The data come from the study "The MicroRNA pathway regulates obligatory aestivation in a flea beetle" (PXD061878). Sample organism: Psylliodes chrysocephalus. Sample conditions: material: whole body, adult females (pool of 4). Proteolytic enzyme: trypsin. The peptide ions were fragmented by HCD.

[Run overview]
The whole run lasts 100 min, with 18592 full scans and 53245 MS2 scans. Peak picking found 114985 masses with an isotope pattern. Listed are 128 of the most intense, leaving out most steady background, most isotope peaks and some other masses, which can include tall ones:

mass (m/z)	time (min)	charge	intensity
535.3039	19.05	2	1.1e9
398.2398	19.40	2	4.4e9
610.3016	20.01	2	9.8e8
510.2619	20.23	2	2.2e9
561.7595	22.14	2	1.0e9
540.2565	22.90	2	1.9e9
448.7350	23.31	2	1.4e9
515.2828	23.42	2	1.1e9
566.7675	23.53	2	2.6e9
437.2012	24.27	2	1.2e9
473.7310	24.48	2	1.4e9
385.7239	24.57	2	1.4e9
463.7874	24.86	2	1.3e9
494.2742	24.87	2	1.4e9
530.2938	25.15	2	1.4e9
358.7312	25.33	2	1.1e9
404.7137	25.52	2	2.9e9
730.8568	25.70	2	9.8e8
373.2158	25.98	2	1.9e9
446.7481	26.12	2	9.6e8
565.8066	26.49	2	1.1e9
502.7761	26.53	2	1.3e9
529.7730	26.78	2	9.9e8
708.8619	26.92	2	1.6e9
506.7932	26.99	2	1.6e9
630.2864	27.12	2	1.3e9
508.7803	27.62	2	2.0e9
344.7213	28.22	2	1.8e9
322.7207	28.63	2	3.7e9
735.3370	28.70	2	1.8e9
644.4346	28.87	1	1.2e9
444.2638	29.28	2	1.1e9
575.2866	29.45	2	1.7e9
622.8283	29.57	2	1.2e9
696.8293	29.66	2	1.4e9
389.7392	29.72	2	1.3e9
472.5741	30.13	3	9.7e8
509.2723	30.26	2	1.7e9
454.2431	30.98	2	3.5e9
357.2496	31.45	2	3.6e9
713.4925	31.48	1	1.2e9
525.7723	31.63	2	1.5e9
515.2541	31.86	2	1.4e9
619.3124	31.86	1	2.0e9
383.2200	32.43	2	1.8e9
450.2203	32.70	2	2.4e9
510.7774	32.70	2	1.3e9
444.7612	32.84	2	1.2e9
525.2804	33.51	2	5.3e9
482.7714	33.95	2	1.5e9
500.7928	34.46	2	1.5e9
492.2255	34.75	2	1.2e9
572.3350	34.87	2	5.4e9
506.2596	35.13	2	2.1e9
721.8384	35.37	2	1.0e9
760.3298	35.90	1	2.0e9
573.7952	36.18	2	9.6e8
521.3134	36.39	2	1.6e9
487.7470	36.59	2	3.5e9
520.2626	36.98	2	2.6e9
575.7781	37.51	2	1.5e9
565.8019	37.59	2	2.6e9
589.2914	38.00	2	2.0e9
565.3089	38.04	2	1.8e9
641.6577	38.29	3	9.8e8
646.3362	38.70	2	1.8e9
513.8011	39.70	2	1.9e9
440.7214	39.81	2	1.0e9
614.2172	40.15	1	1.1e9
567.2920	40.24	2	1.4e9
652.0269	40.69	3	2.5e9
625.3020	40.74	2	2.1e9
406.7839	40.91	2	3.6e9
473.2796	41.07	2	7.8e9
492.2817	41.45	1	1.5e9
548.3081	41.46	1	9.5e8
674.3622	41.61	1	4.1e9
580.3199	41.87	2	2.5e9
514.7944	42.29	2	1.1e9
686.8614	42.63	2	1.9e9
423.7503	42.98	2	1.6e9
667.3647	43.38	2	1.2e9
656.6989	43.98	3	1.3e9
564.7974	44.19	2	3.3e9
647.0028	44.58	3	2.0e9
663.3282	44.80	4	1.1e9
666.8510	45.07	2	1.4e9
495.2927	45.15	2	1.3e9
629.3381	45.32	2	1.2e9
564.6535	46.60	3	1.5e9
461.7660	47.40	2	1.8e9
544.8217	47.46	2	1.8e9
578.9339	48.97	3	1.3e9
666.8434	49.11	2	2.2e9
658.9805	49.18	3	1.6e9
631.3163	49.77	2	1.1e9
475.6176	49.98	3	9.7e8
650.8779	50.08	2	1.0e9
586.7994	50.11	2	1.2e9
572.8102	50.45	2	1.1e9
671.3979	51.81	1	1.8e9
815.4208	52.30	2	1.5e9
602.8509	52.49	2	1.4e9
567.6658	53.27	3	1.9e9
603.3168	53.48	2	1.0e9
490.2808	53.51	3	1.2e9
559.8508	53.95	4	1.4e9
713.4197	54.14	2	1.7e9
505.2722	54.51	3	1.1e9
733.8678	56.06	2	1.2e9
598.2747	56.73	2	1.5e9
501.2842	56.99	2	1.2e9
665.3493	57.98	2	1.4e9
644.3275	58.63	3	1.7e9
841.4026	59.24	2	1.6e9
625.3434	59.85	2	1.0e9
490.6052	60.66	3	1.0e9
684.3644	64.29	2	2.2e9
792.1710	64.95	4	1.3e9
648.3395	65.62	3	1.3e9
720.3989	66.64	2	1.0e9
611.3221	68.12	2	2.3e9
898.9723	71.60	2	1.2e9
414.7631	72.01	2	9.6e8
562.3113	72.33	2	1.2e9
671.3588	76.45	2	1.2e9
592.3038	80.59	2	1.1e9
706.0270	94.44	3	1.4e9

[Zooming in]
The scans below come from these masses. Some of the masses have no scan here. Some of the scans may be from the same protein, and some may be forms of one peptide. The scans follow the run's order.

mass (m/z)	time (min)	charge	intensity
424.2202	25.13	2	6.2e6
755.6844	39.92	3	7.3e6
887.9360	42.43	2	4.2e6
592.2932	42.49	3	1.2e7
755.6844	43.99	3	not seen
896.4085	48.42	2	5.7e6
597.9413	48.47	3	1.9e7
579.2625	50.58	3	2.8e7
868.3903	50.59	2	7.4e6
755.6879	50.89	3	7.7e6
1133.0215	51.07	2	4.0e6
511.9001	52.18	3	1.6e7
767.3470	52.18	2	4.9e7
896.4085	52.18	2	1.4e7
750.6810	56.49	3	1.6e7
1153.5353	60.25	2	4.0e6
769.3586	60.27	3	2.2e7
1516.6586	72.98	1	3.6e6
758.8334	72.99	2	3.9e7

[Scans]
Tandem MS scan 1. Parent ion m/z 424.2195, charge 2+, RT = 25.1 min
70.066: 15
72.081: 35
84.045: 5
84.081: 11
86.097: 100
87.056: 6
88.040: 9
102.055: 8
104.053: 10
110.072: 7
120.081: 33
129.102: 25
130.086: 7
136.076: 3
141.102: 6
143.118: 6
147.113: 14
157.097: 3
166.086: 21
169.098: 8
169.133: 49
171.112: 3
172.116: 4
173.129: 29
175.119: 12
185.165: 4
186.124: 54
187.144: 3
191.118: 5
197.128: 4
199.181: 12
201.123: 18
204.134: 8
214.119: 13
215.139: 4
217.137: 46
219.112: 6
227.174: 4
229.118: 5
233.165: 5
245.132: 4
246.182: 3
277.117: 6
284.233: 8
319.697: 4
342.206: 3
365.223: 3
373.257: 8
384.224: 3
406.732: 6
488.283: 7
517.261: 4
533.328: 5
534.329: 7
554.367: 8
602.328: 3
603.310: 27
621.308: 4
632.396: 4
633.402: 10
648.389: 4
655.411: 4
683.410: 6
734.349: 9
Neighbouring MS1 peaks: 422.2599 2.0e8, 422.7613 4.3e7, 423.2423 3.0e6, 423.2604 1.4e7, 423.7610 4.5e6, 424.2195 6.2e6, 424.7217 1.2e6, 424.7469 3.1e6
Peptide call: LMDDVVR
Assignment confidence: fair, 80%
Source protein: Uncharacterized protein (PSYICH_LOCUS1702, A0A9P0CBI3), if the peptide is right
Peak assignments:
70.066: 15 unassigned
72.081: 35 imm V
84.045: 5 unassigned
84.081: 11 unassigned
86.097: 100 imm L/I
87.056: 6 unassigned
88.040: 9 imm D
102.055: 8 unassigned
104.053: 10 imm M
110.072: 7 unassigned
120.081: 33 unassigned
129.102: 25 unassigned
130.086: 7 unassigned
136.076: 3 unassigned
141.102: 6 unassigned
143.118: 6 unassigned
147.113: 14 unassigned
157.097: 3 unassigned
166.086: 21 unassigned
169.098: 8 unassigned
169.133: 49 unassigned
171.112: 3 unassigned
172.116: 4 unassigned
173.129: 29 unassigned
175.119: 12 y_1+
185.165: 4 unassigned
186.124: 54 unassigned
187.144: 3 unassigned
191.118: 5 unassigned
197.128: 4 unassigned
199.181: 12 unassigned
201.123: 18 unassigned
204.134: 8 unassigned
214.119: 13 unassigned
215.139: 4 unassigned
217.137: 46 a_2+
219.112: 6 unassigned
227.174: 4 unassigned
229.118: 5 unassigned
233.165: 5 unassigned
245.132: 4 b_2+
246.182: 3 unassigned
277.117: 6 unassigned
284.233: 8 unassigned
319.697: 4 unassigned
342.206: 3 unassigned
365.223: 3 unassigned
373.257: 8 y_3+
384.224: 3 unassigned
406.732: 6 unassigned
488.283: 7 y_4+
517.261: 4 unassigned
533.328: 5 unassigned
534.329: 7 unassigned
554.367: 8 unassigned
602.328: 3 unassigned
603.310: 27 y_5+
621.308: 4 unassigned
632.396: 4 unassigned
633.402: 10 unassigned
648.389: 4 unassigned
655.411: 4 unassigned
683.410: 6 unassigned
734.349: 9 y_6+

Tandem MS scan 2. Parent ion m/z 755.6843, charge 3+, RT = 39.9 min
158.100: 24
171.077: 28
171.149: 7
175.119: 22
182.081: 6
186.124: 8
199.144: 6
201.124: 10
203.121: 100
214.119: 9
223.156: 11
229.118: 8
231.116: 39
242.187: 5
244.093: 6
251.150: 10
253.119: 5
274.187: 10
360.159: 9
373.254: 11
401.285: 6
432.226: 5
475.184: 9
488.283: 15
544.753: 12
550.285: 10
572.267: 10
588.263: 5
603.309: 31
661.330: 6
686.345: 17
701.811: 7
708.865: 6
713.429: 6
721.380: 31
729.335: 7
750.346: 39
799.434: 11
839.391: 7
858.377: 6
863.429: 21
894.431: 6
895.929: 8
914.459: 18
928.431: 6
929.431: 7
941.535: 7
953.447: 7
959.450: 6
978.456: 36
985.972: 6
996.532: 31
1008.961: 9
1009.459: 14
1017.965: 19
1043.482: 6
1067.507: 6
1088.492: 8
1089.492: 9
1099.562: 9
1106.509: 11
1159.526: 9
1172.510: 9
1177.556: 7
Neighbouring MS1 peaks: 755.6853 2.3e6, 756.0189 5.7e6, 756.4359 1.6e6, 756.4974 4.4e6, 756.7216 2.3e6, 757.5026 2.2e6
Peptide call: MVEDLKQDEAQDLM(ox)DDVVR
Assignment confidence: firm, 99%
Source protein: Uncharacterized protein (PSYICH_LOCUS1702, A0A9P0CBI3)
Peak assignments:
158.100: 24 unassigned
171.077: 28 unassigned
171.149: 7 internal VV-CO
175.119: 22 y_1+
182.081: 6 unassigned
186.124: 8 unassigned
199.144: 6 internal VV
201.124: 10 internal VE-CO
203.121: 100 a_2+
214.119: 9 unassigned
223.156: 11 unassigned
229.118: 8 internal VE
231.116: 39 b_2+
242.187: 5 internal LK
244.093: 6 internal QD
251.150: 10 unassigned
253.119: 5 unassigned
274.187: 10 y_2+
360.159: 9 b_3+
373.254: 11 y_3+
401.285: 6 unassigned
432.226: 5 unassigned
475.184: 9 b_4+
488.283: 15 y_4+
544.753: 12 b_9++
550.285: 10 unassigned
572.267: 10 unassigned
588.263: 5 b_5+
603.309: 31 y_5+
661.330: 6 unassigned
686.345: 17 y_6-CH4SO+
701.811: 7 b_12++
708.865: 6 unassigned
713.429: 6 unassigned
721.380: 31 unassigned
729.335: 7 unassigned
750.346: 39 y_6+
799.434: 11 y_7-CH4SO+
839.391: 7 y_14++
858.377: 6 unassigned
863.429: 21 y_7+
894.431: 6 unassigned
895.929: 8 y_15++
914.459: 18 y_8-CH4SO+
928.431: 6 unassigned
929.431: 7 unassigned
941.535: 7 unassigned
953.447: 7 y_16++
959.450: 6 b_8+
978.456: 36 y_8+
985.972: 6 y_17-CH4SO++
996.532: 31 unassigned
1008.961: 9 y_17-H2O++
1009.459: 14 y_17-NH3++
1017.965: 19 y_17++
1043.482: 6 unassigned
1067.507: 6 y_18++
1088.492: 8 b_9+
1089.492: 9 y_9-NH3+
1099.562: 9 unassigned
1106.509: 11 y_9+
1159.526: 9 b_10+
1172.510: 9 unassigned
1177.556: 7 y_10+

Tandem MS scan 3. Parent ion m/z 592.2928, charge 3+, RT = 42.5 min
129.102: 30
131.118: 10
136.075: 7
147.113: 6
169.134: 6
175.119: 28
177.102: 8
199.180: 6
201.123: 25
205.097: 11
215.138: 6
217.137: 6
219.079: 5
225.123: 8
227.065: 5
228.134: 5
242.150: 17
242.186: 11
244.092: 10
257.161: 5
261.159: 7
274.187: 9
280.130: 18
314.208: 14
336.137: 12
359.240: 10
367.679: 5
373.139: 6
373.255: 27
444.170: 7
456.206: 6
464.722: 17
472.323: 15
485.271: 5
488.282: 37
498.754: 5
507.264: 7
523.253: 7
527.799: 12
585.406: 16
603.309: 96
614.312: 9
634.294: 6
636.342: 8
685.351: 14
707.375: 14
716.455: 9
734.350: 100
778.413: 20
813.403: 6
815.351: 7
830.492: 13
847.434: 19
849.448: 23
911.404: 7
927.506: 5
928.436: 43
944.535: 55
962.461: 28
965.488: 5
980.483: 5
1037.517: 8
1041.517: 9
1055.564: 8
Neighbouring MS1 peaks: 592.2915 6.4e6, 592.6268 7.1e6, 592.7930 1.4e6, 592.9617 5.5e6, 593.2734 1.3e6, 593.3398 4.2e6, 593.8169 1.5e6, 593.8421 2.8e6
Relative to scan 2, this peptide measures about 490.17 Da lighter. Recurring here: that scan's y_1+, y_2+, y_3+, y_4+ and y_5+.
Peptide call: LKQDEAQDLMDDVVR
Assignment confidence: firm, 99%
Source protein: Uncharacterized protein (PSYICH_LOCUS1702, A0A9P0CBI3)
Peak assignments:
129.102: 30 unassigned
131.118: 10 unassigned
136.075: 7 unassigned
147.113: 6 unassigned
169.134: 6 unassigned
175.119: 28 y_1+
177.102: 8 unassigned
199.180: 6 unassigned
201.123: 25 unassigned
205.097: 11 unassigned
215.138: 6 unassigned
217.137: 6 unassigned
219.079: 5 unassigned
225.123: 8 unassigned
227.065: 5 unassigned
228.134: 5 unassigned
242.150: 17 unassigned
242.186: 11 b_2+
244.092: 10 internal QD
257.161: 5 y_2-NH3+
261.159: 7 unassigned
274.187: 9 y_2+
280.130: 18 unassigned
314.208: 14 unassigned
336.137: 12 unassigned
359.240: 10 unassigned
367.679: 5 y_6++
373.139: 6 unassigned
373.255: 27 y_3+
444.170: 7 internal QDEA
456.206: 6 b_8-NH3++
464.722: 17 b_8++
472.323: 15 unassigned
485.271: 5 b_4+
488.282: 37 y_4+
498.754: 5 unassigned
507.264: 7 unassigned
523.253: 7 unassigned
527.799: 12 unassigned
585.406: 16 unassigned
603.309: 96 y_5+
614.312: 9 b_5+
634.294: 6 unassigned
636.342: 8 unassigned
685.351: 14 b_6+
707.375: 14 unassigned
716.455: 9 unassigned
734.350: 100 y_6+
778.413: 20 unassigned
813.403: 6 b_7+
815.351: 7 unassigned
830.492: 13 unassigned
847.434: 19 y_7+
849.448: 23 unassigned
911.404: 7 b_8-NH3+
927.506: 5 unassigned
928.436: 43 b_8+
944.535: 55 unassigned
962.461: 28 y_8+
965.488: 5 unassigned
980.483: 5 unassigned
1037.517: 8 unassigned
1041.517: 9 b_9+
1055.564: 8 unassigned

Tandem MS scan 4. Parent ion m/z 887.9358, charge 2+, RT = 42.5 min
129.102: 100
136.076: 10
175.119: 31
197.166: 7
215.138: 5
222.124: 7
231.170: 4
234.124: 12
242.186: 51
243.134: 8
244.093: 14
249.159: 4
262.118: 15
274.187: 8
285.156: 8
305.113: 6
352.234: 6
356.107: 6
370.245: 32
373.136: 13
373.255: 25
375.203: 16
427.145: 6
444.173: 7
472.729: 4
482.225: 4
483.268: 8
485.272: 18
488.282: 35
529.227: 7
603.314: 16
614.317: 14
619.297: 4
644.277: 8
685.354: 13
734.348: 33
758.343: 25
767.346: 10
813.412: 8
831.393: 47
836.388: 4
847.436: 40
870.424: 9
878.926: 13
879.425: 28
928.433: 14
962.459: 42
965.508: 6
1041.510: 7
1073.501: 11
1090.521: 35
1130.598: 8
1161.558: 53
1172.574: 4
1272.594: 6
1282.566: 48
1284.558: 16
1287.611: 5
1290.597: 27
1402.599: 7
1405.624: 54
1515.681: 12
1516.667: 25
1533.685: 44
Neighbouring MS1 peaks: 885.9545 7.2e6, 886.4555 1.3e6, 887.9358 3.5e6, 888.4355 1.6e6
The same neutral mass as scan 3, at another charge and at about the same time. Shared peaks include scan 3's y_1+, y_2+, y_3+, y_4+, y_5+, y_6+, y_7+ and y_8+.
Peptide call: LKQDEAQDLMDDVVR
Assignment confidence: firm, 99%
Source protein: Uncharacterized protein (PSYICH_LOCUS1702, A0A9P0CBI3)
Peak assignments:
129.102: 100 unassigned
136.076: 10 unassigned
175.119: 31 y_1+
197.166: 7 unassigned
215.138: 5 unassigned
222.124: 7 unassigned
231.170: 4 unassigned
234.124: 12 unassigned
242.186: 51 b_2+
243.134: 8 unassigned
244.093: 14 internal QD
249.159: 4 unassigned
262.118: 15 unassigned
274.187: 8 y_2+
285.156: 8 unassigned
305.113: 6 unassigned
352.234: 6 b_3-H2O+
356.107: 6 unassigned
370.245: 32 b_3+
373.136: 13 internal QDE
373.255: 25 y_3+
375.203: 16 unassigned
427.145: 6 unassigned
444.173: 7 internal QDEA
472.729: 4 y_8-H2O++
482.225: 4 unassigned
483.268: 8 unassigned
485.272: 18 b_4+
488.282: 35 y_4+
529.227: 7 unassigned
603.314: 16 y_5+
614.317: 14 b_5+
619.297: 4 unassigned
644.277: 8 unassigned
685.354: 13 b_6+
734.348: 33 y_6+
758.343: 25 y_13-H2O++
767.346: 10 y_13++
813.412: 8 b_7+
831.393: 47 y_14++
836.388: 4 unassigned
847.436: 40 y_7+
870.424: 9 unassigned
878.926: 13 prec-H2O++
879.425: 28 prec-NH3++
928.433: 14 b_8+
962.459: 42 y_8+
965.508: 6 unassigned
1041.510: 7 b_9+
1073.501: 11 y_9-NH3+
1090.521: 35 y_9+
1130.598: 8 unassigned
1161.558: 53 y_10+
1172.574: 4 b_10+
1272.594: 6 y_11-H2O+
1282.566: 48 unassigned
1284.558: 16 unassigned
1287.611: 5 unassigned
1290.597: 27 y_11+
1402.599: 7 b_12+
1405.624: 54 y_12+
1515.681: 12 y_13-H2O+
1516.667: 25 y_13-NH3+
1533.685: 44 y_13+

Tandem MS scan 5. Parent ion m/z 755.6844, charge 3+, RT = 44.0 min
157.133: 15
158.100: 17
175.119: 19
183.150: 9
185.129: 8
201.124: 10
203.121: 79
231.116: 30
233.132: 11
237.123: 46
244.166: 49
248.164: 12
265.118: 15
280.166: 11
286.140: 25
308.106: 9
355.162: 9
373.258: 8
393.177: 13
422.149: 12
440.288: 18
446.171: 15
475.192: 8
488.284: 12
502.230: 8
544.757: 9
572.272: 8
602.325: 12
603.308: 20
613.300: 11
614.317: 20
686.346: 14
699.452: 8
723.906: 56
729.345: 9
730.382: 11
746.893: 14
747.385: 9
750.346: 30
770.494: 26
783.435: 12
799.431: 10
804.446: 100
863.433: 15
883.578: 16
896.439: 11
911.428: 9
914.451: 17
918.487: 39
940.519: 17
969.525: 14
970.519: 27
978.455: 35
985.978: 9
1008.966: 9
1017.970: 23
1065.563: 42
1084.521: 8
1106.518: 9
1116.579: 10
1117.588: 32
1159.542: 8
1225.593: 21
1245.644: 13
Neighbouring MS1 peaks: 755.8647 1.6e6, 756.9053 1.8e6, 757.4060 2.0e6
The same precursor as scan 2, but 4 min later. Shared peaks include scan 2's y_3+, y_4+, y_5+, y_6+, y_7+, y_8+, y_9+ and y_17++.
Peptide call: MVEDLKQDEAQDLM(ox)DDVVR
Assignment confidence: firm, 99%
Source protein: Uncharacterized protein (PSYICH_LOCUS1702, A0A9P0CBI3)
Peak assignments:
157.133: 15 unassigned
158.100: 17 unassigned
175.119: 19 y_1+
183.150: 9 unassigned
185.129: 8 unassigned
201.124: 10 unassigned
203.121: 79 a_2+
231.116: 30 b_2+
233.132: 11 unassigned
237.123: 46 unassigned
244.166: 49 unassigned
248.164: 12 unassigned
265.118: 15 unassigned
280.166: 11 unassigned
286.140: 25 unassigned
308.106: 9 unassigned
355.162: 9 unassigned
373.258: 8 y_3+
393.177: 13 unassigned
422.149: 12 unassigned
440.288: 18 unassigned
446.171: 15 unassigned
475.192: 8 b_4+
488.284: 12 y_4+
502.230: 8 unassigned
544.757: 9 b_9++
572.272: 8 unassigned
602.325: 12 unassigned
603.308: 20 y_5+
613.300: 11 unassigned
614.317: 20 unassigned
686.346: 14 y_6-CH4SO+
699.452: 8 unassigned
723.906: 56 unassigned
729.345: 9 unassigned
730.382: 11 unassigned
746.893: 14 unassigned
747.385: 9 unassigned
750.346: 30 y_6+
770.494: 26 unassigned
783.435: 12 unassigned
799.431: 10 y_7-CH4SO+
804.446: 100 unassigned
863.433: 15 y_7+
883.578: 16 unassigned
896.439: 11 unassigned
911.428: 9 unassigned
914.451: 17 unassigned
918.487: 39 unassigned
940.519: 17 unassigned
969.525: 14 unassigned
970.519: 27 unassigned
978.455: 35 y_8+
985.978: 9 y_17-CH4SO++
1008.966: 9 y_17-H2O++
1017.970: 23 y_17++
1065.563: 42 unassigned
1084.521: 8 unassigned
1106.518: 9 y_9+
1116.579: 10 unassigned
1117.588: 32 unassigned
1159.542: 8 b_10+
1225.593: 21 unassigned
1245.644: 13 unassigned

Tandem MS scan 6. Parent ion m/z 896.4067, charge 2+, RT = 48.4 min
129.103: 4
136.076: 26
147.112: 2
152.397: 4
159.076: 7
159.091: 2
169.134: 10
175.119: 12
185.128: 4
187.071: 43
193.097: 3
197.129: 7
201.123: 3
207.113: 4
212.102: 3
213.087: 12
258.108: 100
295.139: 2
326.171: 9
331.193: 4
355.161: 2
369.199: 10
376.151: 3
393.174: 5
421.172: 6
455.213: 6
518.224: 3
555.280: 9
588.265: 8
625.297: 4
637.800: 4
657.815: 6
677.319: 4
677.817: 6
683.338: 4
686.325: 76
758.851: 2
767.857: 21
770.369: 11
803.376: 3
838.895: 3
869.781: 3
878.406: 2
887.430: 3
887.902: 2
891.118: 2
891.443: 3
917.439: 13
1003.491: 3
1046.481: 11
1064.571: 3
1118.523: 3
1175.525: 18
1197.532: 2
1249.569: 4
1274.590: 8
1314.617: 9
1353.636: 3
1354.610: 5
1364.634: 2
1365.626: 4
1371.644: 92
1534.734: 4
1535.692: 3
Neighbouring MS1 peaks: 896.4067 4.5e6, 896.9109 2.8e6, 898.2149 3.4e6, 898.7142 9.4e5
Peptide call: DAAYPVEEFSQWH(cam)R
Assignment confidence: good, 90%
Source protein: Uncharacterized protein (PSYICH_LOCUS1702, A0A9P0CBI3)
Peak assignments:
129.103: 4 unassigned
136.076: 26 imm Y
147.112: 2 unassigned
152.397: 4 unassigned
159.076: 7 a_2+
159.091: 2 imm W
169.134: 10 internal PV-CO
175.119: 12 y_1+
185.128: 4 unassigned
187.071: 43 b_2+
193.097: 3 unassigned
197.129: 7 internal PV
201.123: 3 unassigned
207.113: 4 unassigned
212.102: 3 unassigned
213.087: 12 unassigned
258.108: 100 b_3+
295.139: 2 unassigned
326.171: 9 internal PVE
331.193: 4 unassigned
355.161: 2 unassigned
369.199: 10 y_2+
376.151: 3 unassigned
393.174: 5 a_4+
421.172: 6 b_4+
455.213: 6 internal PVEE
518.224: 3 b_5+
555.280: 9 y_3+
588.265: 8 y_8++
625.297: 4 unassigned
637.800: 4 y_9++
657.815: 6 unassigned
677.319: 4 y_10-H2O++
677.817: 6 y_10-NH3++
683.338: 4 y_4+
686.325: 76 y_10++
758.851: 2 y_11-H2O++
767.857: 21 y_11++
770.369: 11 y_5+
803.376: 3 y_12++
838.895: 3 y_13++
869.781: 3 unassigned
878.406: 2 unassigned
887.430: 3 unassigned
887.902: 2 prec-NH3++
891.118: 2 unassigned
891.443: 3 unassigned
917.439: 13 y_6+
1003.491: 3 unassigned
1046.481: 11 y_7+
1064.571: 3 unassigned
1118.523: 3 unassigned
1175.525: 18 y_8+
1197.532: 2 unassigned
1249.569: 4 unassigned
1274.590: 8 y_9+
1314.617: 9 unassigned
1353.636: 3 y_10-H2O+
1354.610: 5 y_10-NH3+
1364.634: 2 unassigned
1365.626: 4 unassigned
1371.644: 92 y_10+
1534.734: 4 unassigned
1535.692: 3 unassigned

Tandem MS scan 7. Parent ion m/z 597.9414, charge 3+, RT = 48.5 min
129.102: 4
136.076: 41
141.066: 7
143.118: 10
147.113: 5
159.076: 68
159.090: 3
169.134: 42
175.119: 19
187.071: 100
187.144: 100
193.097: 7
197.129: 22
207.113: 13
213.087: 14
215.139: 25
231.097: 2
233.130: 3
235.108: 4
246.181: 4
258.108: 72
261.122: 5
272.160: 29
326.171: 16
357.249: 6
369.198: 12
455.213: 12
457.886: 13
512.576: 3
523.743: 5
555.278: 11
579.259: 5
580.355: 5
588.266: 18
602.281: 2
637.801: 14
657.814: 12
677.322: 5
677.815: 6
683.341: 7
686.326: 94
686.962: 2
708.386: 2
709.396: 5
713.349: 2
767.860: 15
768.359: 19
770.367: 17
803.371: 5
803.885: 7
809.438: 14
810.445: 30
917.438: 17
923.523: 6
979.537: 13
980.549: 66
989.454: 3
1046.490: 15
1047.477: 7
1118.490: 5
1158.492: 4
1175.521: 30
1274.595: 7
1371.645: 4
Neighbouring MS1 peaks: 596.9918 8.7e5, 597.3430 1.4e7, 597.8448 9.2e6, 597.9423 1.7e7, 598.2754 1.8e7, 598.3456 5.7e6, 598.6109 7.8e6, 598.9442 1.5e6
The same neutral mass as scan 6, in a different charge state and at about the same time. Recurring here: scan 6's y_8+, y_8++, y_9+, y_9++, y_10+, y_10++, y_11++ and y_12++.
Peptide call: DAAYPVEEFSQWH(cam)R
Assignment confidence: good, 90%
Source protein: Uncharacterized protein (PSYICH_LOCUS1702, A0A9P0CBI3)
Peak assignments:
129.102: 4 unassigned
136.076: 41 imm Y
141.066: 7 unassigned
143.118: 10 unassigned
147.113: 5 unassigned
159.076: 68 a_2+
159.090: 3 imm W
169.134: 42 internal PV-CO
175.119: 19 y_1+
187.071: 100 b_2+
187.144: 100 unassigned
193.097: 7 unassigned
197.129: 22 internal PV
207.113: 13 internal AY-CO
213.087: 14 unassigned
215.139: 25 unassigned
231.097: 2 unassigned
233.130: 3 internal YP-CO
235.108: 4 internal AY
246.181: 4 unassigned
258.108: 72 b_3+
261.122: 5 internal YP
272.160: 29 unassigned
326.171: 16 internal PVE
357.249: 6 unassigned
369.198: 12 y_2+
455.213: 12 internal PVEE
457.886: 13 unassigned
512.576: 3 unassigned
523.743: 5 y_7++
555.278: 11 y_3+
579.259: 5 y_8-H2O++
580.355: 5 unassigned
588.266: 18 y_8++
602.281: 2 internal PVEEF
637.801: 14 y_9++
657.814: 12 unassigned
677.322: 5 y_10-H2O++
677.815: 6 y_10-NH3++
683.341: 7 y_4+
686.326: 94 y_10++
686.962: 2 unassigned
708.386: 2 unassigned
709.396: 5 unassigned
713.349: 2 unassigned
767.860: 15 y_11++
768.359: 19 y_11++ iso1
770.367: 17 y_5+
803.371: 5 y_12++
803.885: 7 unassigned
809.438: 14 unassigned
810.445: 30 unassigned
917.438: 17 y_6+
923.523: 6 unassigned
979.537: 13 unassigned
980.549: 66 unassigned
989.454: 3 unassigned
1046.490: 15 y_7+
1047.477: 7 unassigned
1118.490: 5 unassigned
1158.492: 4 y_8-NH3+
1175.521: 30 y_8+
1274.595: 7 y_9+
1371.645: 4 y_10+

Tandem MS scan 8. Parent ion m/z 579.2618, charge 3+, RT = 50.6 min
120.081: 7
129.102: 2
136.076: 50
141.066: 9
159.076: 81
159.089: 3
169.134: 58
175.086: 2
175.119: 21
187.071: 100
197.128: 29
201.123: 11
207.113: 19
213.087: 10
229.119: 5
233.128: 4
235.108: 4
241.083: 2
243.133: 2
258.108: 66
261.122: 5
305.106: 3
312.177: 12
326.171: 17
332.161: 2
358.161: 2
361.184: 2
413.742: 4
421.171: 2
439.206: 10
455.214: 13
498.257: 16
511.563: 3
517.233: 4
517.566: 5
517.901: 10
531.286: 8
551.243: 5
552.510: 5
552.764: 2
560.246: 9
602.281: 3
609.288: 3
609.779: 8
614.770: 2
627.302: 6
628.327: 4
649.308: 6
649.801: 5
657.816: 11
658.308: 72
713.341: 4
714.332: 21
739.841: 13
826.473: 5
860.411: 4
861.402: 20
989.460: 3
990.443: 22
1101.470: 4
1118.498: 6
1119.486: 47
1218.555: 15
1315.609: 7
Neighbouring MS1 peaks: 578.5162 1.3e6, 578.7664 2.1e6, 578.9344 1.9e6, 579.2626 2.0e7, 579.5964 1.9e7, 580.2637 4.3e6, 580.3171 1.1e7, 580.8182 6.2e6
Against scan 6, the neutral mass is about 56.04 Da lighter. The peaks in common include scan 6's b_2+, b_3+, b_4+ and y_1+. Shifted by that mass: scan 6's y_4+ to 627.302, y_5+ to 714.332, y_6+ to 861.402, y_7+ to 990.443, y_8+ to 1119.486.
Peptide call: DAAYPVEEFSQ(deam)WHR
Assignment confidence: firm, 99%
Source protein: Uncharacterized protein (PSYICH_LOCUS1702, A0A9P0CBI3)
Peak assignments:
120.081: 7 imm F
129.102: 2 unassigned
136.076: 50 imm Y
141.066: 9 unassigned
159.076: 81 a_2+
159.089: 3 imm W
169.134: 58 internal PV-CO
175.086: 2 unassigned
175.119: 21 y_1+
187.071: 100 b_2+
197.128: 29 internal PV
201.123: 11 internal VE-CO
207.113: 19 internal AY-CO
213.087: 10 unassigned
229.119: 5 internal VE
233.128: 4 internal YP-CO
235.108: 4 internal AY
241.083: 2 unassigned
243.133: 2 unassigned
258.108: 66 b_3+
261.122: 5 internal YP
305.106: 3 unassigned
312.177: 12 y_2+
326.171: 17 internal PVE
332.161: 2 internal AYP
358.161: 2 internal VEE
361.184: 2 unassigned
413.742: 4 unassigned
421.171: 2 b_4+
439.206: 10 unassigned
455.214: 13 internal PVEE
498.257: 16 y_3+
511.563: 3 unassigned
517.233: 4 unassigned
517.566: 5 unassigned
517.901: 10 unassigned
531.286: 8 unassigned
551.243: 5 y_8-H2O++
552.510: 5 unassigned
552.764: 2 unassigned
560.246: 9 y_8++
602.281: 3 internal PVEEF
609.288: 3 y_4-H2O+
609.779: 8 y_9++
614.770: 2 unassigned
627.302: 6 y_4+
628.327: 4 unassigned
649.308: 6 y_10-H2O++
649.801: 5 unassigned
657.816: 11 unassigned
658.308: 72 y_10++
713.341: 4 unassigned
714.332: 21 y_5+
739.841: 13 y_11++
826.473: 5 unassigned
860.411: 4 unassigned
861.402: 20 y_6+
989.460: 3 unassigned
990.443: 22 y_7+
1101.470: 4 y_8-H2O+
1118.498: 6 unassigned
1119.486: 47 y_8+
1218.555: 15 y_9+
1315.609: 7 y_10+

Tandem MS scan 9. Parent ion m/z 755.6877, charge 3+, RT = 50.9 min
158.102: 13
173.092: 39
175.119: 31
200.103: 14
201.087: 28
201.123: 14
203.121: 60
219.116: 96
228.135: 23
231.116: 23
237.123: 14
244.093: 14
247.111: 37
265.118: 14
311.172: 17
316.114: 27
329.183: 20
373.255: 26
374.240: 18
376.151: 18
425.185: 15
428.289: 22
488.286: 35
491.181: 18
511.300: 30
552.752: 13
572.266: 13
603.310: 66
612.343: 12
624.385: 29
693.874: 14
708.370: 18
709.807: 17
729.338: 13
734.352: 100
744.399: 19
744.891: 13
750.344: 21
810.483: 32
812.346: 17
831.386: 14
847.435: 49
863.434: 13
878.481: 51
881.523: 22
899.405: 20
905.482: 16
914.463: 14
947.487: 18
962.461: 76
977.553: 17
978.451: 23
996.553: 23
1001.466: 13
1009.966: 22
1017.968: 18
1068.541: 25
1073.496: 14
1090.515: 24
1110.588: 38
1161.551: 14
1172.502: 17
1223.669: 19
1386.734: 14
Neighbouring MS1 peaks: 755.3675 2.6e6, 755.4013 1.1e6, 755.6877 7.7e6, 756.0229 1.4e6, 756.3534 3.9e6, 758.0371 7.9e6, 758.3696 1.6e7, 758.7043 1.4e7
The same precursor as scan 5, but 7 min later. A modification may sit on another residue here, which would move the fragments between the two sites. Shared peaks include scan 5's y_1+, y_3+, y_4+ and y_5+.
Peptide call: M(ox)VEDLKQDEAQDLMDDVVR
Assignment confidence: firm, 99%
Source protein: Uncharacterized protein (PSYICH_LOCUS1702, A0A9P0CBI3)
Peak assignments:
158.102: 13 unassigned
173.092: 39 internal EA-CO
175.119: 31 y_1+
200.103: 14 internal AQ
201.087: 28 internal EA
201.123: 14 unassigned
203.121: 60 unassigned
219.116: 96 a_2+
228.135: 23 unassigned
231.116: 23 unassigned
237.123: 14 unassigned
244.093: 14 internal QD
247.111: 37 b_2+
265.118: 14 unassigned
311.172: 17 unassigned
316.114: 27 internal DEA
329.183: 20 unassigned
373.255: 26 y_3+
374.240: 18 unassigned
376.151: 18 b_3+
425.185: 15 unassigned
428.289: 22 unassigned
488.286: 35 y_4+
491.181: 18 b_4+
511.300: 30 unassigned
552.752: 13 b_9++
572.266: 13 unassigned
603.310: 66 y_5+
612.343: 12 unassigned
624.385: 29 unassigned
693.874: 14 unassigned
708.370: 18 unassigned
709.807: 17 b_12++
729.338: 13 unassigned
734.352: 100 y_6+
744.399: 19 unassigned
744.891: 13 unassigned
750.344: 21 unassigned
810.483: 32 unassigned
812.346: 17 unassigned
831.386: 14 y_14++
847.435: 49 y_7+
863.434: 13 unassigned
878.481: 51 unassigned
881.523: 22 unassigned
899.405: 20 unassigned
905.482: 16 unassigned
914.463: 14 unassigned
947.487: 18 unassigned
962.461: 76 y_8+
977.553: 17 unassigned
978.451: 23 unassigned
996.553: 23 unassigned
1001.466: 13 y_17-NH3++
1009.966: 22 y_17++
1017.968: 18 unassigned
1068.541: 25 unassigned
1073.496: 14 y_9-NH3+
1090.515: 24 y_9+
1110.588: 38 unassigned
1161.551: 14 y_10+
1172.502: 17 unassigned
1223.669: 19 unassigned
1386.734: 14 unassigned

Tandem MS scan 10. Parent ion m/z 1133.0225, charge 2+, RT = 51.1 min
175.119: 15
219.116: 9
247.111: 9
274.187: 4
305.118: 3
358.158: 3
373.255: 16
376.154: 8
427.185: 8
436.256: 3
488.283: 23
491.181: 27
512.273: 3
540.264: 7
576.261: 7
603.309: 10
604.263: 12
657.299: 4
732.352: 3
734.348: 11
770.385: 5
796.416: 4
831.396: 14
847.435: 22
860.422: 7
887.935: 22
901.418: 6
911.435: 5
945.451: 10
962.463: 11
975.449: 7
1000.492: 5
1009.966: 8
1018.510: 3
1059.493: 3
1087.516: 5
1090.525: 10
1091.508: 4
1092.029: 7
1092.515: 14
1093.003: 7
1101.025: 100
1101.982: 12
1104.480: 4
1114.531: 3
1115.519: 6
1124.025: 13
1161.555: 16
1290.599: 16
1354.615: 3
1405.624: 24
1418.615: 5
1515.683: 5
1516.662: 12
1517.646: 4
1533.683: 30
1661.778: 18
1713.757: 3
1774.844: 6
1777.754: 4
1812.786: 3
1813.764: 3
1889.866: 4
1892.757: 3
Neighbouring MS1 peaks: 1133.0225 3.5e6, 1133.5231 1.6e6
The same neutral mass as scan 2, at another charge, but 11 min later. A modification may sit on another residue here, which would move the fragments between the two sites. The peaks in common include that scan's y_1+, y_2+, y_3+, y_4+ and y_5+.
Peptide call: M(ox)VEDLKQDEAQDLMDDVVR
Assignment confidence: firm, 99%
Source protein: Uncharacterized protein (PSYICH_LOCUS1702, A0A9P0CBI3)
Peak assignments:
175.119: 15 y_1+
219.116: 9 a_2+
247.111: 9 b_2+
274.187: 4 y_2+
305.118: 3 unassigned
358.158: 3 internal EDL
373.255: 16 y_3+
376.154: 8 b_3+
427.185: 8 b_4-CH4SO+
436.256: 3 unassigned
488.283: 23 y_4+
491.181: 27 b_4+
512.273: 3 unassigned
540.264: 7 b_5-CH4SO+
576.261: 7 unassigned
603.309: 10 y_5+
604.263: 12 b_5+
657.299: 4 unassigned
732.352: 3 b_6+
734.348: 11 y_6+
770.385: 5 unassigned
796.416: 4 b_7-CH4SO+
831.396: 14 y_14++
847.435: 22 y_7+
860.422: 7 b_7+
887.935: 22 y_15++
901.418: 6 unassigned
911.435: 5 unassigned
945.451: 10 y_16++
962.463: 11 y_8+
975.449: 7 b_8+
1000.492: 5 unassigned
1009.966: 8 y_17++
1018.510: 3 unassigned
1059.493: 3 y_18++
1087.516: 5 unassigned
1090.525: 10 y_9+
1091.508: 4 unassigned
1092.029: 7 unassigned
1092.515: 14 unassigned
1093.003: 7 unassigned
1101.025: 100 prec-CH4SO++
1101.982: 12 unassigned
1104.480: 4 b_9+
1114.531: 3 unassigned
1115.519: 6 unassigned
1124.025: 13 prec-H2O++
1161.555: 16 y_10+
1290.599: 16 y_11+
1354.615: 3 b_12-CH4SO+
1405.624: 24 y_12+
1418.615: 5 b_12+
1515.683: 5 y_13-H2O+
1516.662: 12 y_13-NH3+
1517.646: 4 unassigned
1533.683: 30 y_13+
1661.778: 18 y_14+
1713.757: 3 b_15-CH4SO+
1774.844: 6 y_15+
1777.754: 4 b_15+
1812.786: 3 unassigned
1813.764: 3 unassigned
1889.866: 4 y_16+
1892.757: 3 b_16+

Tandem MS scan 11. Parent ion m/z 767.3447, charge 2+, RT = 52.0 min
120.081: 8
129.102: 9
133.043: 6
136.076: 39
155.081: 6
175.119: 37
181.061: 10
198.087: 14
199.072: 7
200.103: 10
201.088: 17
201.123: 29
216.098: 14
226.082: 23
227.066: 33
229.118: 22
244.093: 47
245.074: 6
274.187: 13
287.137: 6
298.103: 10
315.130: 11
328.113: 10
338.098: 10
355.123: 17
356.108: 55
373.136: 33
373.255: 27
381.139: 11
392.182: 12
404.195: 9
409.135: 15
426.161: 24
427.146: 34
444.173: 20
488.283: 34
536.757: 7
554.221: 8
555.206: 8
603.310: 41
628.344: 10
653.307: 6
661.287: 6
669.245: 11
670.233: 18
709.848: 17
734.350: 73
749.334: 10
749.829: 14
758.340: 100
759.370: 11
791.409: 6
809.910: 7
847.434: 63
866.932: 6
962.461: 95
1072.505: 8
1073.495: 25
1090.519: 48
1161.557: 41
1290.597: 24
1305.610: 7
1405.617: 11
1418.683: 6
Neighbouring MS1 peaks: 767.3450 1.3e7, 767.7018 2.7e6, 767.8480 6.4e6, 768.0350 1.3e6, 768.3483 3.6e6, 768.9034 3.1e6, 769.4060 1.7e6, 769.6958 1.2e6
Compared with scan 3, the neutral mass is about 241.18 Da lighter. Recurring here: that scan's y_1+, y_2+, y_3+, y_4+, y_5+, y_6+, y_7+ and y_8+. Moved by the same mass: that scan's b_4+ to 244.093 (b_2+ here), b_5+ to 373.136 (b_3+ here), b_6+ to 444.173 (b_4+ here).
Peptide call: QDEAQDLMDDVVR
Assignment confidence: firm, 99%
Source protein: Uncharacterized protein (PSYICH_LOCUS1702, A0A9P0CBI3)
Peak assignments:
120.081: 8 unassigned
129.102: 9 unassigned
133.043: 6 unassigned
136.076: 39 unassigned
155.081: 6 unassigned
175.119: 37 y_1+
181.061: 10 unassigned
198.087: 14 unassigned
199.072: 7 unassigned
200.103: 10 internal AQ
201.088: 17 internal EA
201.123: 29 internal DL-CO
216.098: 14 a_2+
226.082: 23 b_2-H2O+
227.066: 33 b_2-NH3+
229.118: 22 internal DL
244.093: 47 b_2+
245.074: 6 unassigned
274.187: 13 y_2+
287.137: 6 unassigned
298.103: 10 unassigned
315.130: 11 internal AQD
328.113: 10 unassigned
338.098: 10 unassigned
355.123: 17 b_3-H2O+
356.108: 55 b_3-NH3+
373.136: 33 b_3+
373.255: 27 y_3+
381.139: 11 unassigned
392.182: 12 unassigned
404.195: 9 unassigned
409.135: 15 unassigned
426.161: 24 b_4-H2O+
427.146: 34 b_4-NH3+
444.173: 20 b_4+
488.283: 34 y_4+
536.757: 7 y_9-H2O++
554.221: 8 b_5-H2O+
555.206: 8 b_5-NH3+
603.310: 41 y_5+
628.344: 10 unassigned
653.307: 6 unassigned
661.287: 6 unassigned
669.245: 11 b_6-H2O+
670.233: 18 b_6-NH3+
709.848: 17 unassigned
734.350: 73 y_6+
749.334: 10 unassigned
749.829: 14 unassigned
758.340: 100 prec-H2O++
759.370: 11 unassigned
791.409: 6 unassigned
809.910: 7 unassigned
847.434: 63 y_7+
866.932: 6 unassigned
962.461: 95 y_8+
1072.505: 8 y_9-H2O+
1073.495: 25 y_9-NH3+
1090.519: 48 y_9+
1161.557: 41 y_10+
1290.597: 24 y_11+
1305.610: 7 unassigned
1405.617: 11 y_12+
1418.683: 6 unassigned

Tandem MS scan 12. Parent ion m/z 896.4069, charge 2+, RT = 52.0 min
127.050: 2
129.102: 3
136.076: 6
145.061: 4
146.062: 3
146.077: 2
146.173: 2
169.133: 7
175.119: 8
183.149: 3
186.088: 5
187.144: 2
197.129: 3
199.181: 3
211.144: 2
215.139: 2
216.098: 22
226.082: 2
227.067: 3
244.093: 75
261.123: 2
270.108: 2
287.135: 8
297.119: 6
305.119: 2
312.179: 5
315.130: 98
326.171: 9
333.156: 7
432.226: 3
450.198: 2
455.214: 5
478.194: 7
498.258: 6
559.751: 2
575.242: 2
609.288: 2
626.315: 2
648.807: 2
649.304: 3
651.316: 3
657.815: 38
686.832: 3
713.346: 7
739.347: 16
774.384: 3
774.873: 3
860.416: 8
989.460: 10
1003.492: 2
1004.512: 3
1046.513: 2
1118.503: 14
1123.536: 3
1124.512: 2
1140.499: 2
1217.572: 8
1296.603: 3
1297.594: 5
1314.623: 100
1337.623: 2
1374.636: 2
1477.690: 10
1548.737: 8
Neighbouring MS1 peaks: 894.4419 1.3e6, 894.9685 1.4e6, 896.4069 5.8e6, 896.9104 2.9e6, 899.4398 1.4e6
Relative to scan 8, this peptide measures about 56.04 Da heavier. Recurring here: that scan's y_1+, y_2+ and y_3+.
Peptide call: (cam)-DAAYPVEEFSQWHR
Assignment confidence: fair, 65%
Source protein: Uncharacterized protein (PSYICH_LOCUS1702, A0A9P0CBI3), if the peptide is right
Peak assignments:
127.050: 2 unassigned
129.102: 3 unassigned
136.076: 6 imm Y
145.061: 4 a_1+
146.062: 3 unassigned
146.077: 2 unassigned
146.173: 2 unassigned
169.133: 7 internal PV-CO
175.119: 8 y_1+
183.149: 3 unassigned
186.088: 5 unassigned
187.144: 2 unassigned
197.129: 3 internal PV
199.181: 3 unassigned
211.144: 2 unassigned
215.139: 2 unassigned
216.098: 22 a_2+
226.082: 2 b_2-H2O+
227.067: 3 unassigned
244.093: 75 b_2+
261.123: 2 internal YP
270.108: 2 unassigned
287.135: 8 a_3+
297.119: 6 b_3-H2O+
305.119: 2 unassigned
312.179: 5 y_2+
315.130: 98 b_3+
326.171: 9 internal PVE
333.156: 7 unassigned
432.226: 3 unassigned
450.198: 2 a_4+
455.214: 5 internal PVEE
478.194: 7 b_4+
498.258: 6 y_3+
559.751: 2 y_8++
575.242: 2 b_5+
609.288: 2 y_9++
626.315: 2 y_4+
648.807: 2 y_10-H2O++
649.304: 3 y_10-NH3++
651.316: 3 unassigned
657.815: 38 y_10++
686.832: 3 unassigned
713.346: 7 y_5+
739.347: 16 y_11++
774.384: 3 unassigned
774.873: 3 y_12++
860.416: 8 y_6+
989.460: 10 y_7+
1003.492: 2 unassigned
1004.512: 3 unassigned
1046.513: 2 unassigned
1118.503: 14 y_8+
1123.536: 3 unassigned
1124.512: 2 unassigned
1140.499: 2 unassigned
1217.572: 8 y_9+
1296.603: 3 y_10-H2O+
1297.594: 5 y_10-NH3+
1314.623: 100 y_10+
1337.623: 2 unassigned
1374.636: 2 unassigned
1477.690: 10 y_11+
1548.737: 8 y_12+

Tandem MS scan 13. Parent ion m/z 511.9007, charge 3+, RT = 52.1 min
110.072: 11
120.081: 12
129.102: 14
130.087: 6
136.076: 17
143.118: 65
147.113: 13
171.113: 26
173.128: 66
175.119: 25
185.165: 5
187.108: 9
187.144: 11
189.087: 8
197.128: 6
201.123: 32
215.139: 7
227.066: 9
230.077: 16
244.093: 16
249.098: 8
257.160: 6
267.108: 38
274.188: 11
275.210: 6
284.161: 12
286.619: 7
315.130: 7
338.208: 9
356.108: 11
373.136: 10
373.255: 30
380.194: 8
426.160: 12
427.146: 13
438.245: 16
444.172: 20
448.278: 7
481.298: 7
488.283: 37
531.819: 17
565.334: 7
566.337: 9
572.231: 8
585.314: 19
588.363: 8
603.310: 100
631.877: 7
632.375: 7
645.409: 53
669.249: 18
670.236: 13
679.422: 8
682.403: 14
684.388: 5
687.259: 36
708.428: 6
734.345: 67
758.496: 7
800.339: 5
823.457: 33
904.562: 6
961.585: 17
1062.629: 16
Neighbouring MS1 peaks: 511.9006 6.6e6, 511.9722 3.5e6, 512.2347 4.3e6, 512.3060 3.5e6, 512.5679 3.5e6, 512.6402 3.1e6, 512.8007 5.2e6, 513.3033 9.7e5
Same neutral mass as scan 11, at another charge and at about the same time. Shared peaks include scan 11's b_3+, b_4+, y_1+, y_2+, y_3+, y_4+, y_5+ and y_6+.
Peptide call: QDEAQDLMDDVVR
Assignment confidence: firm, 99%
Source protein: Uncharacterized protein (PSYICH_LOCUS1702, A0A9P0CBI3)
Peak assignments:
110.072: 11 unassigned
120.081: 12 unassigned
129.102: 14 unassigned
130.087: 6 unassigned
136.076: 17 unassigned
143.118: 65 unassigned
147.113: 13 unassigned
171.113: 26 unassigned
173.128: 66 unassigned
175.119: 25 y_1+
185.165: 5 unassigned
187.108: 9 unassigned
187.144: 11 unassigned
189.087: 8 unassigned
197.128: 6 unassigned
201.123: 32 unassigned
215.139: 7 unassigned
227.066: 9 b_2-NH3+
230.077: 16 unassigned
244.093: 16 b_2+
249.098: 8 unassigned
257.160: 6 y_2-NH3+
267.108: 38 unassigned
274.188: 11 y_2+
275.210: 6 unassigned
284.161: 12 unassigned
286.619: 7 unassigned
315.130: 7 internal AQD
338.208: 9 unassigned
356.108: 11 b_3-NH3+
373.136: 10 b_3+
373.255: 30 y_3+
380.194: 8 unassigned
426.160: 12 b_4-H2O+
427.146: 13 b_4-NH3+
438.245: 16 unassigned
444.172: 20 b_4+
448.278: 7 unassigned
481.298: 7 unassigned
488.283: 37 y_4+
531.819: 17 unassigned
565.334: 7 unassigned
566.337: 9 unassigned
572.231: 8 b_5+
585.314: 19 unassigned
588.363: 8 unassigned
603.310: 100 y_5+
631.877: 7 unassigned
632.375: 7 unassigned
645.409: 53 unassigned
669.249: 18 b_6-H2O+
670.236: 13 b_6-NH3+
679.422: 8 unassigned
682.403: 14 unassigned
684.388: 5 unassigned
687.259: 36 b_6+
708.428: 6 unassigned
734.345: 67 y_6+
758.496: 7 unassigned
800.339: 5 b_7+
823.457: 33 unassigned
904.562: 6 unassigned
961.585: 17 unassigned
1062.629: 16 unassigned

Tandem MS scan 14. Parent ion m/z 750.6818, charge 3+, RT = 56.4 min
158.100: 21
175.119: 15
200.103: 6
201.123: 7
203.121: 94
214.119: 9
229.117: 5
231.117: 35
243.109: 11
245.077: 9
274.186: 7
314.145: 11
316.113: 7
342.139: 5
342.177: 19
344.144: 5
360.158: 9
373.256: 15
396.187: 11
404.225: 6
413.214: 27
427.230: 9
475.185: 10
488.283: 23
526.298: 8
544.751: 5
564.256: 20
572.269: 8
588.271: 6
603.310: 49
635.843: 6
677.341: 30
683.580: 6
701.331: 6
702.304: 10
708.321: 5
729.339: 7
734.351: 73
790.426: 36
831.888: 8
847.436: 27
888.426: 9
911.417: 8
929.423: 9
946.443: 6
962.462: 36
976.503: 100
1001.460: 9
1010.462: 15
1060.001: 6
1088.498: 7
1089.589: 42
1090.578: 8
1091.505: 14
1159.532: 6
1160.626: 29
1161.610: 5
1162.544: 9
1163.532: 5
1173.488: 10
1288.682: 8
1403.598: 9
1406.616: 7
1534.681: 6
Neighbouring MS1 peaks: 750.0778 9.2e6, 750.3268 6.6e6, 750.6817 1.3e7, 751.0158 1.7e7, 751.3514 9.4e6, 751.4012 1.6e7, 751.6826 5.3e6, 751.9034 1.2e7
Against scan 10, this peptide measures about 15.01 Da lighter. The peaks in common include scan 10's y_1+, y_2+, y_3+, y_4+, y_5+, y_6+, y_7+ and y_8+. Moved by the same mass: scan 10's b_12+ to 1403.598.
Peptide call: MVEDLKQDEAQ(deam)DLMDDVVR
Assignment confidence: firm, 99%
Source protein: Uncharacterized protein (PSYICH_LOCUS1702, A0A9P0CBI3)
Peak assignments:
158.100: 21 unassigned
175.119: 15 y_1+
200.103: 6 unassigned
201.123: 7 internal VE-CO
203.121: 94 a_2+
214.119: 9 unassigned
229.117: 5 internal VE
231.117: 35 b_2+
243.109: 11 unassigned
245.077: 9 internal ED
274.186: 7 y_2+
314.145: 11 unassigned
316.113: 7 internal DEA
342.139: 5 unassigned
342.177: 19 unassigned
344.144: 5 internal VED
360.158: 9 b_3+
373.256: 15 y_3+
396.187: 11 unassigned
404.225: 6 unassigned
413.214: 27 unassigned
427.230: 9 unassigned
475.185: 10 b_4+
488.283: 23 y_4+
526.298: 8 unassigned
544.751: 5 b_9++
564.256: 20 unassigned
572.269: 8 unassigned
588.271: 6 b_5+
603.310: 49 y_5+
635.843: 6 unassigned
677.341: 30 unassigned
683.580: 6 unassigned
701.331: 6 unassigned
702.304: 10 b_12++
708.321: 5 unassigned
729.339: 7 unassigned
734.351: 73 y_6+
790.426: 36 unassigned
831.888: 8 y_14++
847.436: 27 y_7+
888.426: 9 y_15++
911.417: 8 unassigned
929.423: 9 unassigned
946.443: 6 unassigned
962.462: 36 y_8+
976.503: 100 unassigned
1001.460: 9 y_17-H2O++
1010.462: 15 y_17++
1060.001: 6 y_18++
1088.498: 7 b_9+
1089.589: 42 unassigned
1090.578: 8 unassigned
1091.505: 14 y_9+
1159.532: 6 b_10+
1160.626: 29 unassigned
1161.610: 5 unassigned
1162.544: 9 y_10+
1163.532: 5 unassigned
1173.488: 10 unassigned
1288.682: 8 unassigned
1403.598: 9 b_12+
1406.616: 7 y_12+
1534.681: 6 y_13+

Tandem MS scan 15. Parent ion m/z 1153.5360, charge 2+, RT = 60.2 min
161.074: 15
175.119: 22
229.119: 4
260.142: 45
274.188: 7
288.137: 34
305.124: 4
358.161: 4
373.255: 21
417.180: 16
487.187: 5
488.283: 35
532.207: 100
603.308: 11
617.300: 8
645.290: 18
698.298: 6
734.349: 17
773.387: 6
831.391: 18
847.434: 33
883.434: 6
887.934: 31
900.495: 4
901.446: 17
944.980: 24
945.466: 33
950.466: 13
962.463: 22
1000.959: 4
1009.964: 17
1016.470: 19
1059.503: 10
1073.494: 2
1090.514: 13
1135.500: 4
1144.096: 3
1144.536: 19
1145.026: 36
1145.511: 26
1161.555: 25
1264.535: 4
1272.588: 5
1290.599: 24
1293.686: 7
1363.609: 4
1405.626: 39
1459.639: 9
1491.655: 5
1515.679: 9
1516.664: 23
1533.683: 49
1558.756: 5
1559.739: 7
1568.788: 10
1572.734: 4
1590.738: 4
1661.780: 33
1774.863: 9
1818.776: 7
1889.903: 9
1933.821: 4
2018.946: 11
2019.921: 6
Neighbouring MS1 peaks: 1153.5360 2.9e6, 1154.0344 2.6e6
Compared with scan 9, this peptide measures about 41.02 Da heavier. Recurring here: that scan's y_5+, y_6+, y_7+, y_8+, y_9+, y_10+, y_14++ and y_17++. Moved by the same mass: scan 9's b_4+ to 532.207.
Peptide call: (cam)-MVEDLKQDEAQDLMDDVVR
Assignment confidence: good, 90%
Source protein: Uncharacterized protein (PSYICH_LOCUS1702, A0A9P0CBI3)
Peak assignments:
161.074: 15 a_1+
175.119: 22 y_1+
229.119: 4 internal VE
260.142: 45 a_2+
274.188: 7 y_2+
288.137: 34 b_2+
305.124: 4 unassigned
358.161: 4 internal EDL
373.255: 21 y_3+
417.180: 16 b_3+
487.187: 5 unassigned
488.283: 35 y_4+
532.207: 100 b_4+
603.308: 11 y_5+
617.300: 8 a_5+
645.290: 18 b_5+
698.298: 6 unassigned
734.349: 17 y_6+
773.387: 6 b_6+
831.391: 18 y_14++
847.434: 33 y_7+
883.434: 6 b_7-H2O+
887.934: 31 y_15++
900.495: 4 unassigned
901.446: 17 b_7+
944.980: 24 unassigned
945.466: 33 unassigned
950.466: 13 unassigned
962.463: 22 y_8+
1000.959: 4 y_17-H2O++
1009.964: 17 y_17++
1016.470: 19 b_8+
1059.503: 10 y_18++
1073.494: 2 y_9-NH3+
1090.514: 13 y_9+
1135.500: 4 unassigned
1144.096: 3 unassigned
1144.536: 19 prec-H2O++
1145.026: 36 prec-NH3++
1145.511: 26 b_9+
1161.555: 25 y_10+
1264.535: 4 unassigned
1272.588: 5 y_11-H2O+
1290.599: 24 y_11+
1293.686: 7 unassigned
1363.609: 4 unassigned
1405.626: 39 y_12+
1459.639: 9 b_12+
1491.655: 5 unassigned
1515.679: 9 y_13-H2O+
1516.664: 23 y_13-NH3+
1533.683: 49 y_13+
1558.756: 5 unassigned
1559.739: 7 unassigned
1568.788: 10 unassigned
1572.734: 4 b_13+
1590.738: 4 unassigned
1661.780: 33 y_14+
1774.863: 9 y_15+
1818.776: 7 b_15+
1889.903: 9 y_16+
1933.821: 4 b_16+
2018.946: 11 y_17+
2019.921: 6 unassigned

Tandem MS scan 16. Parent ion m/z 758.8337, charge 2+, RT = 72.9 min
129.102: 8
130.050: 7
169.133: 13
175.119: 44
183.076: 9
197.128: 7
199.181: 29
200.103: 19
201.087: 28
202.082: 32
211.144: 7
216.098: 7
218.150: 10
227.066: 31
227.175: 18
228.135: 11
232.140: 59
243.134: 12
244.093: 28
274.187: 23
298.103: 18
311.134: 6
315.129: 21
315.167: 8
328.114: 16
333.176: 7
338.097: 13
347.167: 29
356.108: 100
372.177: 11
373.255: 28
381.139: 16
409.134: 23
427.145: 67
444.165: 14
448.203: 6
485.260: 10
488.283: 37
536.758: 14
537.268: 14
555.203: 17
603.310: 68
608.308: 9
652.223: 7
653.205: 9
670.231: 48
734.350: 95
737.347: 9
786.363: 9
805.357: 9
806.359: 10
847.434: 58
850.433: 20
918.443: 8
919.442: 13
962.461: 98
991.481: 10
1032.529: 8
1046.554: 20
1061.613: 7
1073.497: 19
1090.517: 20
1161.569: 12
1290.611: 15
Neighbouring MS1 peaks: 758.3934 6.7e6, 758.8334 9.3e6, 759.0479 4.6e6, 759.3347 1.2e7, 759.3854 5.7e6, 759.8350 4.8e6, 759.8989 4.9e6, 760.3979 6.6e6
Relative to scan 11, this peptide measures about 17.02 Da lighter. Recurring here: that scan's y_3+, y_4+, y_5+, y_6+, y_7+, y_8+, y_9+ and y_11+. Shifted by that mass: scan 11's b_2+ to 227.066, b_3+ to 356.108, b_4+ to 427.145.
Peptide call: (pyro)-QDEAQDLMDDVVR
Assignment confidence: firm, 99%
Source protein: Uncharacterized protein (PSYICH_LOCUS1702, A0A9P0CBI3)
Peak assignments:
129.102: 8 unassigned
130.050: 7 unassigned
169.133: 13 unassigned
175.119: 44 y_1+
183.076: 9 internal EA-H2O
197.128: 7 unassigned
199.181: 29 unassigned
200.103: 19 internal AQ
201.087: 28 internal EA
202.082: 32 unassigned
211.144: 7 unassigned
216.098: 7 internal QD-CO
218.150: 10 unassigned
227.066: 31 b_2+
227.175: 18 unassigned
228.135: 11 unassigned
232.140: 59 unassigned
243.134: 12 unassigned
244.093: 28 internal QD
274.187: 23 y_2+
298.103: 18 unassigned
311.134: 6 unassigned
315.129: 21 internal AQD
315.167: 8 unassigned
328.114: 16 a_3+
333.176: 7 unassigned
338.097: 13 b_3-H2O+
347.167: 29 unassigned
356.108: 100 b_3+
372.177: 11 unassigned
373.255: 28 y_3+
381.139: 16 unassigned
409.134: 23 b_4-H2O+
427.145: 67 b_4+
444.165: 14 unassigned
448.203: 6 unassigned
485.260: 10 unassigned
488.283: 37 y_4+
536.758: 14 y_9-H2O++
537.268: 14 unassigned
555.203: 17 b_5+
603.310: 68 y_5+
608.308: 9 unassigned
652.223: 7 b_6-H2O+
653.205: 9 b_6-NH3+
670.231: 48 b_6+
734.350: 95 y_6+
737.347: 9 unassigned
786.363: 9 unassigned
805.357: 9 unassigned
806.359: 10 unassigned
847.434: 58 y_7+
850.433: 20 unassigned
918.443: 8 unassigned
919.442: 13 unassigned
962.461: 98 y_8+
991.481: 10 unassigned
1032.529: 8 unassigned
1046.554: 20 unassigned
1061.613: 7 unassigned
1073.497: 19 y_9-NH3+
1090.517: 20 y_9+
1161.569: 12 unassigned
1290.611: 15 y_11+

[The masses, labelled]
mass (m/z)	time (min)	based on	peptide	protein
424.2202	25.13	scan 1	LMDDVVR (uncertain)	Uncharacterized protein (A0A9P0CBI3), if the peptide is right
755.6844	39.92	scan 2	MVEDLKQDEAQDLM(ox)DDVVR	Uncharacterized protein (A0A9P0CBI3)
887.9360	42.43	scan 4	LKQDEAQDLMDDVVR	Uncharacterized protein (A0A9P0CBI3)
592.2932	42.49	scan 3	LKQDEAQDLMDDVVR	Uncharacterized protein (A0A9P0CBI3)
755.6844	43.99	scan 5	MVEDLKQDEAQDLM(ox)DDVVR	Uncharacterized protein (A0A9P0CBI3)
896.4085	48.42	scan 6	DAAYPVEEFSQWH(cam)R	Uncharacterized protein (A0A9P0CBI3)
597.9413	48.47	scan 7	DAAYPVEEFSQWH(cam)R	Uncharacterized protein (A0A9P0CBI3)
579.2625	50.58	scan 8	DAAYPVEEFSQ(deam)WHR	Uncharacterized protein (A0A9P0CBI3)
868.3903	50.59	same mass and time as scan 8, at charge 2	DAAYPVEEFSQ(deam)WHR	Uncharacterized protein (A0A9P0CBI3)
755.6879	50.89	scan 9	M(ox)VEDLKQDEAQDLMDDVVR	Uncharacterized protein (A0A9P0CBI3)
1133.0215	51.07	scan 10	M(ox)VEDLKQDEAQDLMDDVVR	Uncharacterized protein (A0A9P0CBI3)
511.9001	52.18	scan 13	QDEAQDLMDDVVR	Uncharacterized protein (A0A9P0CBI3)
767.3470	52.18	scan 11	QDEAQDLMDDVVR	Uncharacterized protein (A0A9P0CBI3)
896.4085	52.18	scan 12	(cam)-DAAYPVEEFSQWHR (uncertain)	Uncharacterized protein (A0A9P0CBI3), if the peptide is right
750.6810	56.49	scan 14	MVEDLKQDEAQ(deam)DLMDDVVR	Uncharacterized protein (A0A9P0CBI3)
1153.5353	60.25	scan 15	(cam)-MVEDLKQDEAQDLMDDVVR	Uncharacterized protein (A0A9P0CBI3)
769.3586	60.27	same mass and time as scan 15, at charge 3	(cam)-MVEDLKQDEAQDLMDDVVR	Uncharacterized protein (A0A9P0CBI3)
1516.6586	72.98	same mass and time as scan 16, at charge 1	(pyro)-QDEAQDLMDDVVR	Uncharacterized protein (A0A9P0CBI3)
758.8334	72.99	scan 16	(pyro)-QDEAQDLMDDVVR	Uncharacterized protein (A0A9P0CBI3)

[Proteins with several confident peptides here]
- Scans 2, 3, 4, 5, 6, 7, 8, 9, 10, 11, 13, 14, 15 and 16: 4 peptides of Uncharacterized protein (PSYICH_LOCUS1702, A0A9P0CBI3). These scans cover residues 151-169 and 175-188 of its 375 residues. Scans 1 and 12 may belong here too.